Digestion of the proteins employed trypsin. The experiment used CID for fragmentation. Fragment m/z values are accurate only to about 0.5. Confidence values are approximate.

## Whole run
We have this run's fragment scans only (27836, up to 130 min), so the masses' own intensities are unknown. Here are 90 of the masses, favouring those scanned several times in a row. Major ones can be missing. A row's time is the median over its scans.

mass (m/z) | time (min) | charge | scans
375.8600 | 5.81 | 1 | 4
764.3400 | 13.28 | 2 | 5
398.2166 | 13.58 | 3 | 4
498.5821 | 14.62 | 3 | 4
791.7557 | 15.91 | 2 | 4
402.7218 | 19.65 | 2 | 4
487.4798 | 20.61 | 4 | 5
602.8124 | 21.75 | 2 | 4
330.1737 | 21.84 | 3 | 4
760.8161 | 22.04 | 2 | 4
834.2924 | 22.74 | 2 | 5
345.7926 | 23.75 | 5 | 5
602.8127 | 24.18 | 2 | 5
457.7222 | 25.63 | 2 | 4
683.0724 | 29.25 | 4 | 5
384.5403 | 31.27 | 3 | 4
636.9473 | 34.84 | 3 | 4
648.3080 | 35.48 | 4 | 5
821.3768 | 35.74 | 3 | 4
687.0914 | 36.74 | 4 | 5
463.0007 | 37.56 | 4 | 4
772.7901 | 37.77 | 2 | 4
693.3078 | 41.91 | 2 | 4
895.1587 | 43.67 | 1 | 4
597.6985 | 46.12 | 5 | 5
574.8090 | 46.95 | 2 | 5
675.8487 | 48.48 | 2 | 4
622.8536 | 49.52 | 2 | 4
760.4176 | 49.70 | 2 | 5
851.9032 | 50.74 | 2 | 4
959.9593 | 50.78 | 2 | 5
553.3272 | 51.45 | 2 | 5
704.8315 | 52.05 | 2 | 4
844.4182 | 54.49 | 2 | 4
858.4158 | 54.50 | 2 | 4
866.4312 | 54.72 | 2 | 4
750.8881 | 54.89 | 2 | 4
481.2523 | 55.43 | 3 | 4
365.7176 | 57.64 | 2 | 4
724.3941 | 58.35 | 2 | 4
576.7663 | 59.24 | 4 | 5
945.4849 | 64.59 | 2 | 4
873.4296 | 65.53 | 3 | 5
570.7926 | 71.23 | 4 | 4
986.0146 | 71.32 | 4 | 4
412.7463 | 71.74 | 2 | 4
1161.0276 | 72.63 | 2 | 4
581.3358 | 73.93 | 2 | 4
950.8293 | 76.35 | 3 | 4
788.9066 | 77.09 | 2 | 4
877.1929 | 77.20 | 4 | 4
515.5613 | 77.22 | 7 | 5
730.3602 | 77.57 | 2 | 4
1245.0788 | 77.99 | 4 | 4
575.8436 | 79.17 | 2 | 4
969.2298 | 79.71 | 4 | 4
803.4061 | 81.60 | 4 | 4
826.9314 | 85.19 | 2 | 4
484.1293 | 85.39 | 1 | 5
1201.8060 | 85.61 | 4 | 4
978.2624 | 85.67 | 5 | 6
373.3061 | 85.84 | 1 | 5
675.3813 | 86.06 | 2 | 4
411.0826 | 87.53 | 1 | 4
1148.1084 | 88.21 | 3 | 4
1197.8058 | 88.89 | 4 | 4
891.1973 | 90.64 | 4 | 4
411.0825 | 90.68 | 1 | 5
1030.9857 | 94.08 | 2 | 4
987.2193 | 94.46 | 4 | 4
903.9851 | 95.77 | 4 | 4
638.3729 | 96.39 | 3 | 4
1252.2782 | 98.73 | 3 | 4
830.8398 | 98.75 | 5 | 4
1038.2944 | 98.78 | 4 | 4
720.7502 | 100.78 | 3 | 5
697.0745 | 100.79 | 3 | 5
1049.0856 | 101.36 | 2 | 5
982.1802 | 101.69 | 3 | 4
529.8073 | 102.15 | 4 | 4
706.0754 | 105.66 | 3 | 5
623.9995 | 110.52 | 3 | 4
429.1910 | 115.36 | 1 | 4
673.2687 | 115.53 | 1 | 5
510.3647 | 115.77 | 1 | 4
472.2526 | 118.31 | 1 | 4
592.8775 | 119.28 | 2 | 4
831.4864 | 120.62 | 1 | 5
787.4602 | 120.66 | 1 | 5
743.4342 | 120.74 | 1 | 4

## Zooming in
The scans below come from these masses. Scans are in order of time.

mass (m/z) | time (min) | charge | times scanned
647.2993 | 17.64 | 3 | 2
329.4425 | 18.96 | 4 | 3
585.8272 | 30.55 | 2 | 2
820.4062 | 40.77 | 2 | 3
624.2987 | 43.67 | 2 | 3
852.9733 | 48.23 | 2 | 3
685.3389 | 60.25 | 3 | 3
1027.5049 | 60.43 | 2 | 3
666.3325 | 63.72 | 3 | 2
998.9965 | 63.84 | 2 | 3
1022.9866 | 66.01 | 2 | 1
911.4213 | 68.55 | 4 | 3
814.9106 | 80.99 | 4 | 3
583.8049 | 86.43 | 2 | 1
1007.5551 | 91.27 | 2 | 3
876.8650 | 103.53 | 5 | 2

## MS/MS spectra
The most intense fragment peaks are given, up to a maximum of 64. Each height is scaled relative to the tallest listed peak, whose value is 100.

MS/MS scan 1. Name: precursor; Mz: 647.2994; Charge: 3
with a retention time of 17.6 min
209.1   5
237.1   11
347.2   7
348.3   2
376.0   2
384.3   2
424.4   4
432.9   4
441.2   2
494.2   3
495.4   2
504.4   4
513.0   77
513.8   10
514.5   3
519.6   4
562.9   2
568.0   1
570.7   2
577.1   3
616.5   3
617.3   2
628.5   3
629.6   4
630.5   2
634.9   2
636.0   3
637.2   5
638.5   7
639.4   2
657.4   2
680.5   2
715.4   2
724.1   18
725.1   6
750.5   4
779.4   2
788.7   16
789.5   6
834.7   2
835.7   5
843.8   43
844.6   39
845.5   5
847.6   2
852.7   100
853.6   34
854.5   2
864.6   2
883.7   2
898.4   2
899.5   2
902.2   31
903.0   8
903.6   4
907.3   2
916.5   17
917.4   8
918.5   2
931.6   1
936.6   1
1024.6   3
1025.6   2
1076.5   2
Best match: HVQEYGSDC[+57.0215]PPPNQRR
Confidence: 99%
Peaks accounted for: 209.1 is a2, 237.1 is b2, 347.2 is b3-H2O, 432.9 is y7 2+, 494.2 is b4, 513.0 is y8 2+, 636.0 is b11 2+, 657.4 is b5, 724.1 is y12 2+, 750.5 is y6-NH3, 788.7 is y13 2+, 852.7 is y14 2+, 902.2 is y15 2+, 916.5 is b8, 917.4 is b8 iso1, 1024.6 is y8, 1025.6 is y8 iso1, 1076.5 is b9

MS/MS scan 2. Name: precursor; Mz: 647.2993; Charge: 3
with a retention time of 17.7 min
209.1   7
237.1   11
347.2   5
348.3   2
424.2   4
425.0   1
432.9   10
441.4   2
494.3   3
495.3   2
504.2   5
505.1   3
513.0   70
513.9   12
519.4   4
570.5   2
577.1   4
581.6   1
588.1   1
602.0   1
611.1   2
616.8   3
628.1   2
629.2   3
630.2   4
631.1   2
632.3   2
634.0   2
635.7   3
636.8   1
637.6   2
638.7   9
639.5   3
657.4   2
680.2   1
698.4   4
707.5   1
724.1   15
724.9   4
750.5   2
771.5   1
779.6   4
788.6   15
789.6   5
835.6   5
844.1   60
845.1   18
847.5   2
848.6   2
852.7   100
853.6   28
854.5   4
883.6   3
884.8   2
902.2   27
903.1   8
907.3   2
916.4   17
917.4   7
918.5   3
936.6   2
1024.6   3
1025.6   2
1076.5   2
The same precursor as scan 1 and at about the same time. The peaks in common include that scan's b11 2+, y7 2+, y8, y8 2+, y12 2+, y13 2+, y14 2+ and y15 2+.
Best match: HVQEYGSDC[+57.0215]PPPNQRR
Confidence: 99%
Peaks accounted for: 209.1 is a2, 237.1 is b2, 347.2 is b3-H2O, 432.9 is y7 2+, 494.3 is b4, 513.0 is y8 2+, 635.7 is b11 2+, 724.1 is y12 2+, 750.5 is y6-NH3, 788.6 is y13 2+, 852.7 is y14 2+, 883.6 is b15 2+, 902.2 is y15 2+, 916.4 is b8, 917.4 is b8 iso1, 1024.6 is y8, 1025.6 is y8 iso1

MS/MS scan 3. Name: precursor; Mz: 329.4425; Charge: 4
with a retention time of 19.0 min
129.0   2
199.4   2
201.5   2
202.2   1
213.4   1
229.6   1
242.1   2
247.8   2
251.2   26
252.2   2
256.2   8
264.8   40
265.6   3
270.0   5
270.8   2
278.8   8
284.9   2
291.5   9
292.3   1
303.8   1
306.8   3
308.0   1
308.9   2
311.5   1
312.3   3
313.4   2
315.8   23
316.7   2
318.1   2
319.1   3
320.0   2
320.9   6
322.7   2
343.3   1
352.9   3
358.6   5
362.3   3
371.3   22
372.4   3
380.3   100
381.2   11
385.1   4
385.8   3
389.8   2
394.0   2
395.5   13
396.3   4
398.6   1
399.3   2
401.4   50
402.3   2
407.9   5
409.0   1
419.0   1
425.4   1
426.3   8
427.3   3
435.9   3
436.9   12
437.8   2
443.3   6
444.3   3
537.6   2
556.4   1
Best match: LKSNIEEVRAR
Confidence: 99%
Peaks accounted for: 251.2 is y4 2+, 278.8 is b5 2+, 291.5 is y7 3+, 315.8 is y5 2+, 371.3 is y6-H2O 2+, 380.3 is y6 2+, 401.4 is y10 3+, 407.9 is b7 2+, 426.3 is b4-NH3, 427.3 is b4-NH3 iso1, 436.9 is y7 2+, 443.3 is b4

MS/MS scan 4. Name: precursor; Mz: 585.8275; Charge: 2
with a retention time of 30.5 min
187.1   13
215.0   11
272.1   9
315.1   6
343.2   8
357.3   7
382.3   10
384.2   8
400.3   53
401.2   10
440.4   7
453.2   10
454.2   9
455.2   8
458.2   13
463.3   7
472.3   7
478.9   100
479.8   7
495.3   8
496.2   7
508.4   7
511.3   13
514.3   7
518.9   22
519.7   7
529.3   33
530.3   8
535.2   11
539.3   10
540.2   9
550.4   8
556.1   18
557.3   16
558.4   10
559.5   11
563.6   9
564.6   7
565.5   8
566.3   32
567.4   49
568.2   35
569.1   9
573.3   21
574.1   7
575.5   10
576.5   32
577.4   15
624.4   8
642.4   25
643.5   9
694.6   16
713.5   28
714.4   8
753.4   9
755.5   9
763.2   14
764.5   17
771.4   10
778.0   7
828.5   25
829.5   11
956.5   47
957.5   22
Best match: TLGADALEPKR
Confidence: 99%
Peaks accounted for: 187.1 is a2, 272.1 is b3, 315.1 is a4, 343.2 is b4, 357.3 is y6 2+, 382.3 is y3-H2O, 400.3 is y3, 401.2 is y3 iso1, 458.2 is b5, 478.9 is y9 2+, 511.3 is b6-H2O or y4-H2O, 529.3 is y4 or b6, 576.5 is precursor-H2O 2+, 642.4 is y5 or b7, 713.5 is y6, 714.4 is y6 iso1, 753.4 is b8-H2O, 771.4 is b8, 828.5 is y7, 829.5 is y7 iso1, 956.5 is y9, 957.5 is y9 iso1

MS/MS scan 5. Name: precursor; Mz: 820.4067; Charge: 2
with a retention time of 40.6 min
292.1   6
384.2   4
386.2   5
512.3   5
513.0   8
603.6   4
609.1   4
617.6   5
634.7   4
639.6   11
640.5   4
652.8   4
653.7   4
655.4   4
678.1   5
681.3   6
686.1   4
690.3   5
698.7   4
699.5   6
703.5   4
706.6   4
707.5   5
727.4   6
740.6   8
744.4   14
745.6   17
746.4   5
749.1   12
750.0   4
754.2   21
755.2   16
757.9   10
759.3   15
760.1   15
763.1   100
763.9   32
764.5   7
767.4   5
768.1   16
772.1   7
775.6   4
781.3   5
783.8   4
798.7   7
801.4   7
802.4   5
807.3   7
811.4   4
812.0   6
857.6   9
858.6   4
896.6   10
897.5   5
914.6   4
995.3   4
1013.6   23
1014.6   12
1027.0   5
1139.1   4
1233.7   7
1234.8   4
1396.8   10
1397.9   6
Best match: TRKENDLGVGYYQP
Confidence: 99%
Peaks accounted for: 386.2 is b3, 727.4 is b6-NH3, 744.4 is b6, 763.1 is b13 2+, 857.6 is b7, 858.6 is b7 iso1, 896.6 is y8, 914.6 is b8, 1013.6 is b9, 1014.6 is b9 iso1, 1233.7 is b11, 1234.8 is b11 iso1, 1396.8 is b12, 1397.9 is b12 iso1

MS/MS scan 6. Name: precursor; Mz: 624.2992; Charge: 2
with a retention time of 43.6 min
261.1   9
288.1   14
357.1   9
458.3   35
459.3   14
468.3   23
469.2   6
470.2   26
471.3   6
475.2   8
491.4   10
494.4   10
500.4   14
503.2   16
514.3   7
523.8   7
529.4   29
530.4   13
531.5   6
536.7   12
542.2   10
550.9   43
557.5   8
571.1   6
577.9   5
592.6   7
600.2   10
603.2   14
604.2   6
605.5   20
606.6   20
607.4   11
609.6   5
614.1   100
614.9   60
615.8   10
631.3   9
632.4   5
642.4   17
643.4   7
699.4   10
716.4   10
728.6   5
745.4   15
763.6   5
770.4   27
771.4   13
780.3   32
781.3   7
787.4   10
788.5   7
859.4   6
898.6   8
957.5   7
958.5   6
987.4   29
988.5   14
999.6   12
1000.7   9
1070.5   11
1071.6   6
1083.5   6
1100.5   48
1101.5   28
Best match: LAPDAYNNQIE
Confidence: 99%
Peaks accounted for: 261.1 is y2, 468.3 is b5, 469.2 is b5 iso1, 503.2 is y4, 600.2 is y5-NH3, 631.3 is b6, 745.4 is b7, 780.3 is y6, 781.3 is y6 iso1, 859.4 is b8, 987.4 is b9, 988.5 is b9 iso1, 1083.5 is b10-NH3, 1100.5 is b10, 1101.5 is b10 iso1

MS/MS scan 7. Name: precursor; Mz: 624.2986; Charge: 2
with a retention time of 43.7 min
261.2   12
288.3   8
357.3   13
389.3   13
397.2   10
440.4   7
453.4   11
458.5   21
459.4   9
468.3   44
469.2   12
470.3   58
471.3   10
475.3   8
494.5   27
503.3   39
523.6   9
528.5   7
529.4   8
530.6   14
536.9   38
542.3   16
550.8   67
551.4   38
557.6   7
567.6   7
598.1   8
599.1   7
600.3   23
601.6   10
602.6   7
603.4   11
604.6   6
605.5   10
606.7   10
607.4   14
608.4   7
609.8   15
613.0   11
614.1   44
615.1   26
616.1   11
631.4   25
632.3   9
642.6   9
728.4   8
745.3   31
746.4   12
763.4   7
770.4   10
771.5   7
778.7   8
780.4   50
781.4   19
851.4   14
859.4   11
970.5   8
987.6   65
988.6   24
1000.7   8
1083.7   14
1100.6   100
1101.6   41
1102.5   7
Same precursor as scan 6 and at about the same time. The peaks in common include that scan's b6, b7, b8, b9, b10, y2, y4 and y6.
Best match: LAPDAYNNQIE
Confidence: 99%
Peaks accounted for: 261.2 is y2, 389.3 is y3, 397.2 is b4, 440.4 is a5, 468.3 is b5, 469.2 is b5 iso1, 503.3 is y4, 600.3 is y5-NH3, 603.4 is a6, 631.4 is b6, 632.3 is b6 iso1, 728.4 is b7-NH3, 745.3 is b7, 746.4 is b7 iso1, 763.4 is y6-NH3, 780.4 is y6, 781.4 is y6 iso1, 851.4 is y7, 859.4 is b8, 970.5 is b9-NH3, 987.6 is b9, 988.6 is b9 iso1, 1100.6 is b10, 1101.6 is b10 iso1

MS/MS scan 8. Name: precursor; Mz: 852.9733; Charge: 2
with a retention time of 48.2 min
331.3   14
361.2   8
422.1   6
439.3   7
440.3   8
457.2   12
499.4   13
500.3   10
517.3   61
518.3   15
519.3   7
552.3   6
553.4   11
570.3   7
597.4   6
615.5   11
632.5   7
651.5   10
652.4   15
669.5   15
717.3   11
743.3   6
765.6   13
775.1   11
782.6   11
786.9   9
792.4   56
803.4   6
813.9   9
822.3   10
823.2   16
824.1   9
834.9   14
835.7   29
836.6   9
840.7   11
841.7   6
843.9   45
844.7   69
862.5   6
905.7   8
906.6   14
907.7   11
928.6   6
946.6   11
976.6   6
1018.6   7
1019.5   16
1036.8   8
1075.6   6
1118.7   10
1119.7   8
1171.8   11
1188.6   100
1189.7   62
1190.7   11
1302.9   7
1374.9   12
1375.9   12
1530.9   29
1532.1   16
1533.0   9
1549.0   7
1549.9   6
Best match: SANIALVLYKDGERR
Confidence: 99%
Peaks accounted for: 331.3 is y2, 439.3 is b5-H2O, 440.3 is b5-NH3, 457.2 is b5, 499.4 is y4-H2O, 517.3 is y4, 518.3 is y4 iso1, 552.3 is b6-H2O, 553.4 is b6-NH3, 570.3 is b6, 632.5 is y5, 651.5 is b7-H2O or y11-H2O 2+, 652.4 is b7-NH3, 669.5 is b7, 717.3 is y12 2+, 743.3 is y6-NH3, 782.6 is b8, 843.9 is precursor-H2O 2+, 928.6 is b9-NH3, 1018.6 is y8-H2O, 1019.5 is y8-NH3, 1036.8 is y8, 1118.7 is y9-NH3, 1119.7 is y9-NH3 iso1, 1171.8 is b11-NH3, 1188.6 is b11, 1189.7 is b11 iso1, 1302.9 is y11-NH3, 1374.9 is b13, 1375.9 is b13 iso1, 1530.9 is b14

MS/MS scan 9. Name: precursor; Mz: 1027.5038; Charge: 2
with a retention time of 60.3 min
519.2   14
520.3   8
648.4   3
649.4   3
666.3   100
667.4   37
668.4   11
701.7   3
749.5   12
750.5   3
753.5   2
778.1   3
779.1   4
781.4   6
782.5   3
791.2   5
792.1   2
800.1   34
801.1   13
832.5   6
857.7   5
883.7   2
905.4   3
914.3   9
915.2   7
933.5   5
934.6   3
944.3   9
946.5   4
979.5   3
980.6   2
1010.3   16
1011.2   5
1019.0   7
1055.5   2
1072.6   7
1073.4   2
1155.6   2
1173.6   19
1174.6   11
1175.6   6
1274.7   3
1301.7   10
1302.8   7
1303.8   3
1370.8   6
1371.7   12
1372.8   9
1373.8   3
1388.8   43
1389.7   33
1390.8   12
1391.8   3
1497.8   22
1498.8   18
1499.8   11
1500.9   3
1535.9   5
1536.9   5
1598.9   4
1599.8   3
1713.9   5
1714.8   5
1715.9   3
Best match: NLLDTPVKTQYDFPSC[+57.0215]R
Confidence: 99%
Peaks accounted for: 519.2 is y4, 648.4 is y5-H2O, 666.3 is y5, 667.4 is y5 iso1, 749.5 is y12 2+, 753.5 is b7, 781.4 is y6, 782.5 is y6 iso1, 800.1 is y13 2+, 857.7 is y14 2+, 914.3 is y15 2+, 944.3 is y7, 1055.5 is y8-NH3, 1072.6 is y8, 1073.4 is y8 iso1, 1155.6 is y9-H2O, 1173.6 is y9, 1174.6 is y9 iso1, 1301.7 is y10, 1302.8 is y10 iso1, 1370.8 is b12-H2O, 1371.7 is b12-NH3, 1372.8 is b12-NH3 iso1, 1388.8 is b12, 1389.7 is b12 iso1, 1497.8 is y12, 1498.8 is y12 iso1, 1535.9 is b13, 1536.9 is b13 iso1, 1598.9 is y13, 1599.8 is y13 iso1, 1713.9 is y14, 1714.8 is y14 iso1

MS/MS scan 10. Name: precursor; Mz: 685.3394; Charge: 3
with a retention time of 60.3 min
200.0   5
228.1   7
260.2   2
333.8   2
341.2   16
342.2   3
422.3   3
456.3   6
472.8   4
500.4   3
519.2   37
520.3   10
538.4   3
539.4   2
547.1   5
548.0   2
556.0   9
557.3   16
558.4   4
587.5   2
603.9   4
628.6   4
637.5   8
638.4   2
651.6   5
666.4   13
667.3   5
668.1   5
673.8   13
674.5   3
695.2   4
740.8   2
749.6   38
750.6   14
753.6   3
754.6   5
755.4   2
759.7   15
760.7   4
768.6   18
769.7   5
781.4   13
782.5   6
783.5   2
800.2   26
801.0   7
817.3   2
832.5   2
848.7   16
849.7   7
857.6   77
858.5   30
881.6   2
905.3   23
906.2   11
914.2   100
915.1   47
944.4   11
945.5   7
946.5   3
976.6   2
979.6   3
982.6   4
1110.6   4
Same neutral mass as scan 9, in a different charge state and at about the same time. Shared peaks include scan 9's y4, y5, y6, y7, y12 2+, y13 2+, y14 2+ and y15 2+.
Best match: NLLDTPVKTQYDFPSC[+57.0215]R
Confidence: 99%
Peaks accounted for: 260.2 is y4 2+, 333.8 is y5 2+, 341.2 is b3, 422.3 is y3, 456.3 is b4, 472.8 is y7 2+, 519.2 is y4, 520.3 is y4 iso1, 556.0 is b10 2+, 557.3 is b5, 558.4 is b5 iso1, 637.5 is b11 2+, 651.6 is y10 2+, 666.4 is y5, 667.3 is y5 iso1, 749.6 is y12 2+, 753.6 is b7, 759.7 is b13-H2O 2+, 768.6 is b13 2+, 781.4 is y6, 782.5 is y6 iso1, 800.2 is y13 2+, 857.6 is y14 2+, 881.6 is b8, 914.2 is y15 2+, 944.4 is y7, 945.5 is y7 iso1, 982.6 is b9, 1110.6 is b10

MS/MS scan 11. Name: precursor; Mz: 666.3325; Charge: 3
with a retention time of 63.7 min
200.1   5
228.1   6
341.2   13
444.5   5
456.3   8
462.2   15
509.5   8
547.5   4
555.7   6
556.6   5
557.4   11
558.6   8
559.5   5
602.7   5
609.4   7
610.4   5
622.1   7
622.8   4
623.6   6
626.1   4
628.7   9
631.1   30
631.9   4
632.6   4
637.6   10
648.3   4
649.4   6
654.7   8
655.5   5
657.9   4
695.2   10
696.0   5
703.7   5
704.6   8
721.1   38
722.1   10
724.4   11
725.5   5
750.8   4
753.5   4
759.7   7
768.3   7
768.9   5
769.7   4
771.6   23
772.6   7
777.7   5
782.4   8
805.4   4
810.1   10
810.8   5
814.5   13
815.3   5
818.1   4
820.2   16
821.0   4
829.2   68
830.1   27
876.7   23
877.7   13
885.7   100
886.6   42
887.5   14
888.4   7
Against scan 9, this peptide measures about 57.02 Da lighter. Shared peaks include that scan's b7. Moved by the same mass, divided by the ion's charge: scan 9's y4 to 462.2, y5 to 609.4, y6 to 724.4, y7 to 887.5, y12 2+ to 721.1.
Best match: NLLDTPVKTQYDFPSCR
Confidence: 99%
Peaks accounted for: 341.2 is b3, 456.3 is b4, 462.2 is y4, 557.4 is b5, 609.4 is y5, 628.7 is y16 3+ or b11-H2O 2+, 637.6 is b11 2+, 695.2 is b12 2+, 721.1 is y12 2+, 724.4 is y6, 753.5 is b7, 771.6 is y13 2+, 820.2 is y14-H2O 2+, 829.2 is y14 2+, 876.7 is y15-H2O 2+, 885.7 is y15 2+, 887.5 is y7, 888.4 is y7 iso1

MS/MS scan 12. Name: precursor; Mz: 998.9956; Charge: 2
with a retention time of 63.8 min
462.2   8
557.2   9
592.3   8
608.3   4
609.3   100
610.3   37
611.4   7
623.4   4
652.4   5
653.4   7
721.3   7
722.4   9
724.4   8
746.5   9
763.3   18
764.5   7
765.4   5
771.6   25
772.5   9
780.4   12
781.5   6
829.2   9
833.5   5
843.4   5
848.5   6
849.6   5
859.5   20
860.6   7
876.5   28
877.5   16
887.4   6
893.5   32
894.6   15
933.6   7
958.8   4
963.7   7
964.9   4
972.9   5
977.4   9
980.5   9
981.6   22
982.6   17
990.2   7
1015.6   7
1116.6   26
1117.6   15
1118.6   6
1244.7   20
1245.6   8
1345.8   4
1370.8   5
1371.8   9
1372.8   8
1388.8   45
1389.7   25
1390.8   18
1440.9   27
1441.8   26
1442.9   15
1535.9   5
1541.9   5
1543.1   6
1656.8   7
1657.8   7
The same neutral mass as scan 11, at another charge and at about the same time. Recurring here: scan 11's b5, y4, y5, y6, y7, y13 2+ and y14 2+.
Best match: NLLDTPVKTQYDFPSCR
Confidence: 99%
Peaks accounted for: 462.2 is y4, 557.2 is b5, 592.3 is y5-NH3, 609.3 is y5, 610.3 is y5 iso1, 724.4 is y6, 771.6 is y13 2+, 829.2 is y14 2+, 876.5 is y15-H2O 2+, 887.4 is y7, 990.2 is precursor-H2O 2+, 1015.6 is y8, 1116.6 is y9, 1117.6 is y9 iso1, 1244.7 is y10, 1245.6 is y10 iso1, 1370.8 is b12-H2O, 1371.8 is b12-NH3, 1372.8 is b12-NH3 iso1, 1388.8 is b12, 1389.7 is b12 iso1, 1440.9 is y12, 1441.8 is y12 iso1, 1535.9 is b13, 1541.9 is y13, 1656.8 is y14, 1657.8 is y14 iso1

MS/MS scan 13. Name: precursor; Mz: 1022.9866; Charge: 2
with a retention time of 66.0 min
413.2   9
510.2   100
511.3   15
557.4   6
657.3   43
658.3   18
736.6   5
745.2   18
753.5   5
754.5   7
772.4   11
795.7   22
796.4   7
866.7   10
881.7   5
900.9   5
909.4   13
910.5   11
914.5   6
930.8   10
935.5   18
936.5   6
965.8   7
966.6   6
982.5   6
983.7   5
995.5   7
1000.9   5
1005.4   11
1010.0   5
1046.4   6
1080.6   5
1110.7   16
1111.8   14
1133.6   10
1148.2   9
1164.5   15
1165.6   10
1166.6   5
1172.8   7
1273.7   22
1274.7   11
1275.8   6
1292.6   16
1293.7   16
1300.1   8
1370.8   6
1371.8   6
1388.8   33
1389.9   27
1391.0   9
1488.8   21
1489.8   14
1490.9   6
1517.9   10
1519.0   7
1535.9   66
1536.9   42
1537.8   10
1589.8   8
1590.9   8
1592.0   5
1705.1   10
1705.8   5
Compared with scan 9, this peptide measures about 9.03 Da lighter. Shared peaks include that scan's b7, b12 and b13. Shifted by that mass: scan 9's y4 to 510.2, y5 to 657.3, y6 to 772.4, y7 to 935.5, y9 to 1164.5.
Best match: NLLDTPVKTQYDFPSC[+47.9847]R
Confidence: 85%
Peaks accounted for: 413.2 is y3, 510.2 is y4, 511.3 is y4 iso1, 557.4 is b5, 657.3 is y5, 658.3 is y5 iso1, 745.2 is y12 2+, 753.5 is b7, 772.4 is y6, 795.7 is y13 2+, 881.7 is b8, 909.4 is y15 2+, 935.5 is y7, 936.5 is y7 iso1, 1046.4 is y8-NH3, 1110.7 is b10, 1111.8 is b10 iso1, 1164.5 is y9, 1165.6 is y9 iso1, 1273.7 is b11, 1274.7 is b11 iso1, 1292.6 is y10, 1293.7 is y10 iso1, 1370.8 is b12-H2O, 1371.8 is b12-NH3, 1388.8 is b12, 1389.9 is b12 iso1, 1488.8 is y12, 1489.8 is y12 iso1, 1517.9 is b13-H2O, 1519.0 is b13-H2O iso1, 1535.9 is b13, 1536.9 is b13 iso1, 1589.8 is y13, 1590.9 is y13 iso1

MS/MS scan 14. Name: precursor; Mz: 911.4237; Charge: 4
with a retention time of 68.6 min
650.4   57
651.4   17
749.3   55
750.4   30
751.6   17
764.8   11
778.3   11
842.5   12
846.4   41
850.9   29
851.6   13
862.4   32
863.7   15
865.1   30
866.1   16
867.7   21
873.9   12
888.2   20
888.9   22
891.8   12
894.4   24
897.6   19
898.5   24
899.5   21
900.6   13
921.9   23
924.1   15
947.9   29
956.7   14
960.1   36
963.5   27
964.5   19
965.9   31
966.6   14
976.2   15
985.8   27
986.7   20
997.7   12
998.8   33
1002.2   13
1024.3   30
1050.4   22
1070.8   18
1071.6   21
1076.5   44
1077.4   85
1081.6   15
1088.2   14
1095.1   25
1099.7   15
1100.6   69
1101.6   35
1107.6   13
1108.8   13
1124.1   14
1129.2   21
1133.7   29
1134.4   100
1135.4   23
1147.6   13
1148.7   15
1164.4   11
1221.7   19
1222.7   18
Best match: SGVTAC[+57.0215]LDFC[+57.0215]AHAHRDLHNMQNGSTLVC[+57.0215]TLTR
Confidence: 99%
Peaks accounted for: 650.4 is y5, 651.4 is y5 iso1, 749.3 is y6, 750.4 is y6 iso1, 842.5 is b15 2+, 862.4 is y7, 865.1 is b23 3+, 956.7 is b17 2+, 963.5 is y8, 964.5 is y8 iso1, 1076.5 is y27 3+, 1107.6 is y10, 1147.6 is b20 2+, 1164.4 is b11-H2O, 1221.7 is y11, 1222.7 is y11 iso1

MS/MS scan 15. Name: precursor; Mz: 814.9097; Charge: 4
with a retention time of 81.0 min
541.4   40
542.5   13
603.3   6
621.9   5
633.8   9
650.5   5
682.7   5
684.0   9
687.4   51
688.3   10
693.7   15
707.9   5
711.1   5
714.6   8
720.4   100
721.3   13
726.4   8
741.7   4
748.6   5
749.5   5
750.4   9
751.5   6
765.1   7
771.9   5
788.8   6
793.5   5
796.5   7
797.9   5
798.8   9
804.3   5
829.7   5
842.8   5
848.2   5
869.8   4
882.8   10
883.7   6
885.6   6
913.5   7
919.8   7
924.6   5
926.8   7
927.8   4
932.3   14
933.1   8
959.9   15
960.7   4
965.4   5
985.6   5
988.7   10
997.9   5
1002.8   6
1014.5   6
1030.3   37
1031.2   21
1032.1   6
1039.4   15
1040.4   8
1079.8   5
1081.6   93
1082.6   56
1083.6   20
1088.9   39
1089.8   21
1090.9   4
Best match: MKKTAEDYLGEPVTEAVITVPAYFNDAQR
Confidence: 90%
Peaks accounted for: 603.3 is y5, 633.8 is b11 2+, 750.4 is y6, 751.5 is y6 iso1, 804.3 is b7, 882.8 is b16 2+, 913.5 is y7, 932.3 is b17 2+, 988.7 is b18 2+, 1039.4 is b19 2+, 1081.6 is y9, 1082.6 is y9 iso1, 1088.9 is y20 2+ or b20 2+

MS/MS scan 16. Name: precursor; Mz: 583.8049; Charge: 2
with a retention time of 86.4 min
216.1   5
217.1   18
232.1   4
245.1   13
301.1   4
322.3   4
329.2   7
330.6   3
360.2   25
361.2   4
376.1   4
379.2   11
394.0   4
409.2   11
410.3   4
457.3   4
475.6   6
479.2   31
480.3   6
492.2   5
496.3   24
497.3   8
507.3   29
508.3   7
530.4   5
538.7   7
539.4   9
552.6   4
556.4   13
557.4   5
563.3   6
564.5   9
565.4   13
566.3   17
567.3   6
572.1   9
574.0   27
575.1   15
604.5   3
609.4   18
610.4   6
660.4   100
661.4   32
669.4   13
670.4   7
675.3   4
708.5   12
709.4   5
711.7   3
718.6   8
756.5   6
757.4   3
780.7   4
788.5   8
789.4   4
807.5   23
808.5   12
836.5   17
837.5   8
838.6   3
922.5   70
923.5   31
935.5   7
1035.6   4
Best match: MLDFPALFGR
Confidence: 99%
Peaks accounted for: 217.1 is a2, 232.1 is y2, 245.1 is b2, 360.2 is b3, 379.2 is y3, 479.2 is a4, 492.2 is y4, 507.3 is b4, 508.3 is b4 iso1, 563.3 is y5, 660.4 is y6, 661.4 is y6 iso1, 675.3 is b6, 788.5 is b7, 807.5 is y7, 808.5 is y7 iso1, 922.5 is y8, 923.5 is y8 iso1, 935.5 is b8, 1035.6 is y9

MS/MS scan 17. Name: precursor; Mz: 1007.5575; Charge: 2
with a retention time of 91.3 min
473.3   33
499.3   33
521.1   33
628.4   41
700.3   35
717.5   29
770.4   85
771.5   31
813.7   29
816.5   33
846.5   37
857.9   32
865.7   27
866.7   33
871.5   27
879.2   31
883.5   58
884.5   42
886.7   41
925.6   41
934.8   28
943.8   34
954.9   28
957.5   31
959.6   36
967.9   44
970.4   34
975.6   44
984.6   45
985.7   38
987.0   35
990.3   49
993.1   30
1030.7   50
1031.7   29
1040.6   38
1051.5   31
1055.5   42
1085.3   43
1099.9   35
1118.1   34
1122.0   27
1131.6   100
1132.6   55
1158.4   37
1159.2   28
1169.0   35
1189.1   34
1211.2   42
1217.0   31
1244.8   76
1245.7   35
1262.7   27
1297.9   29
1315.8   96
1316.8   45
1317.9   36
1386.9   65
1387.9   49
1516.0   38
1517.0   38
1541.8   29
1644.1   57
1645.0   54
Best match: AGNKGAEAALTALEMINVLK
Confidence: 99%
Peaks accounted for: 473.3 is y4, 499.3 is b6, 628.4 is b7, 717.5 is y6, 770.4 is b9, 771.5 is b9 iso1, 813.7 is y16-H2O 2+, 846.5 is y7, 883.5 is b10, 884.5 is b10 iso1, 886.7 is y17 2+, 934.8 is b19 2+ or y18-H2O 2+, 943.8 is y18 2+, 959.6 is y8, 984.6 is b11, 1030.7 is y9, 1031.7 is y9 iso1, 1055.5 is b12, 1131.6 is y10, 1132.6 is y10 iso1, 1244.8 is y11, 1245.7 is y11 iso1, 1297.9 is y12-H2O or b14, 1315.8 is y12, 1316.8 is y12 iso1, 1386.9 is y13, 1387.9 is y13 iso1, 1516.0 is y14, 1517.0 is y14 iso1, 1541.8 is b16, 1644.1 is y16, 1645.0 is y16 iso1

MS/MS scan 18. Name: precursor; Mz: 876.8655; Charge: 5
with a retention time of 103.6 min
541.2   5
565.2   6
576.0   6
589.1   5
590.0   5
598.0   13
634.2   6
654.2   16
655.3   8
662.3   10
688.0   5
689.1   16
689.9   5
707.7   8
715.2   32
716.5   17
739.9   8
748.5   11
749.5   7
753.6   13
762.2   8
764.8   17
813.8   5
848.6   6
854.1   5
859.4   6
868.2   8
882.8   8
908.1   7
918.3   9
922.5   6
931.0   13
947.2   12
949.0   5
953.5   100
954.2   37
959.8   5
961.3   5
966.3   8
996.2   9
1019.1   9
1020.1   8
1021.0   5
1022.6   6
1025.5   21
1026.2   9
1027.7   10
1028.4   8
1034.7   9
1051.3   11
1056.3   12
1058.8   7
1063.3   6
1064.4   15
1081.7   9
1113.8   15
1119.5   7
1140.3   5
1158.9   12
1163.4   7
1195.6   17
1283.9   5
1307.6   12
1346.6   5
Best match: unknown

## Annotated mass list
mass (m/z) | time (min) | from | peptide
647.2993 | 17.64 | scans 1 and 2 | HVQEYGSDC[+57.0215]PPPNQRR
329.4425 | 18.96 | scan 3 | LKSNIEEVRAR
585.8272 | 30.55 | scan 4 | TLGADALEPKR
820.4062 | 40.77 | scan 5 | TRKENDLGVGYYQP
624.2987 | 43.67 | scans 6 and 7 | LAPDAYNNQIE
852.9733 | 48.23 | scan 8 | SANIALVLYKDGERR
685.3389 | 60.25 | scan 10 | NLLDTPVKTQYDFPSC[+57.0215]R
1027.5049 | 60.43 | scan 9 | NLLDTPVKTQYDFPSC[+57.0215]R
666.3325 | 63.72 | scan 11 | NLLDTPVKTQYDFPSCR
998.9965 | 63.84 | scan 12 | NLLDTPVKTQYDFPSCR
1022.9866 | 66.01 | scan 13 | NLLDTPVKTQYDFPSC[+47.9847]R
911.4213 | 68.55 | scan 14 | SGVTAC[+57.0215]LDFC[+57.0215]AHAHRDLHNMQNGSTLVC[+57.0215]TLTR
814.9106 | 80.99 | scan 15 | MKKTAEDYLGEPVTEAVITVPAYFNDAQR
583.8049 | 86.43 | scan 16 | MLDFPALFGR
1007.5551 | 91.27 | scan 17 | AGNKGAEAALTALEMINVLK
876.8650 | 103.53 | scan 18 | unknown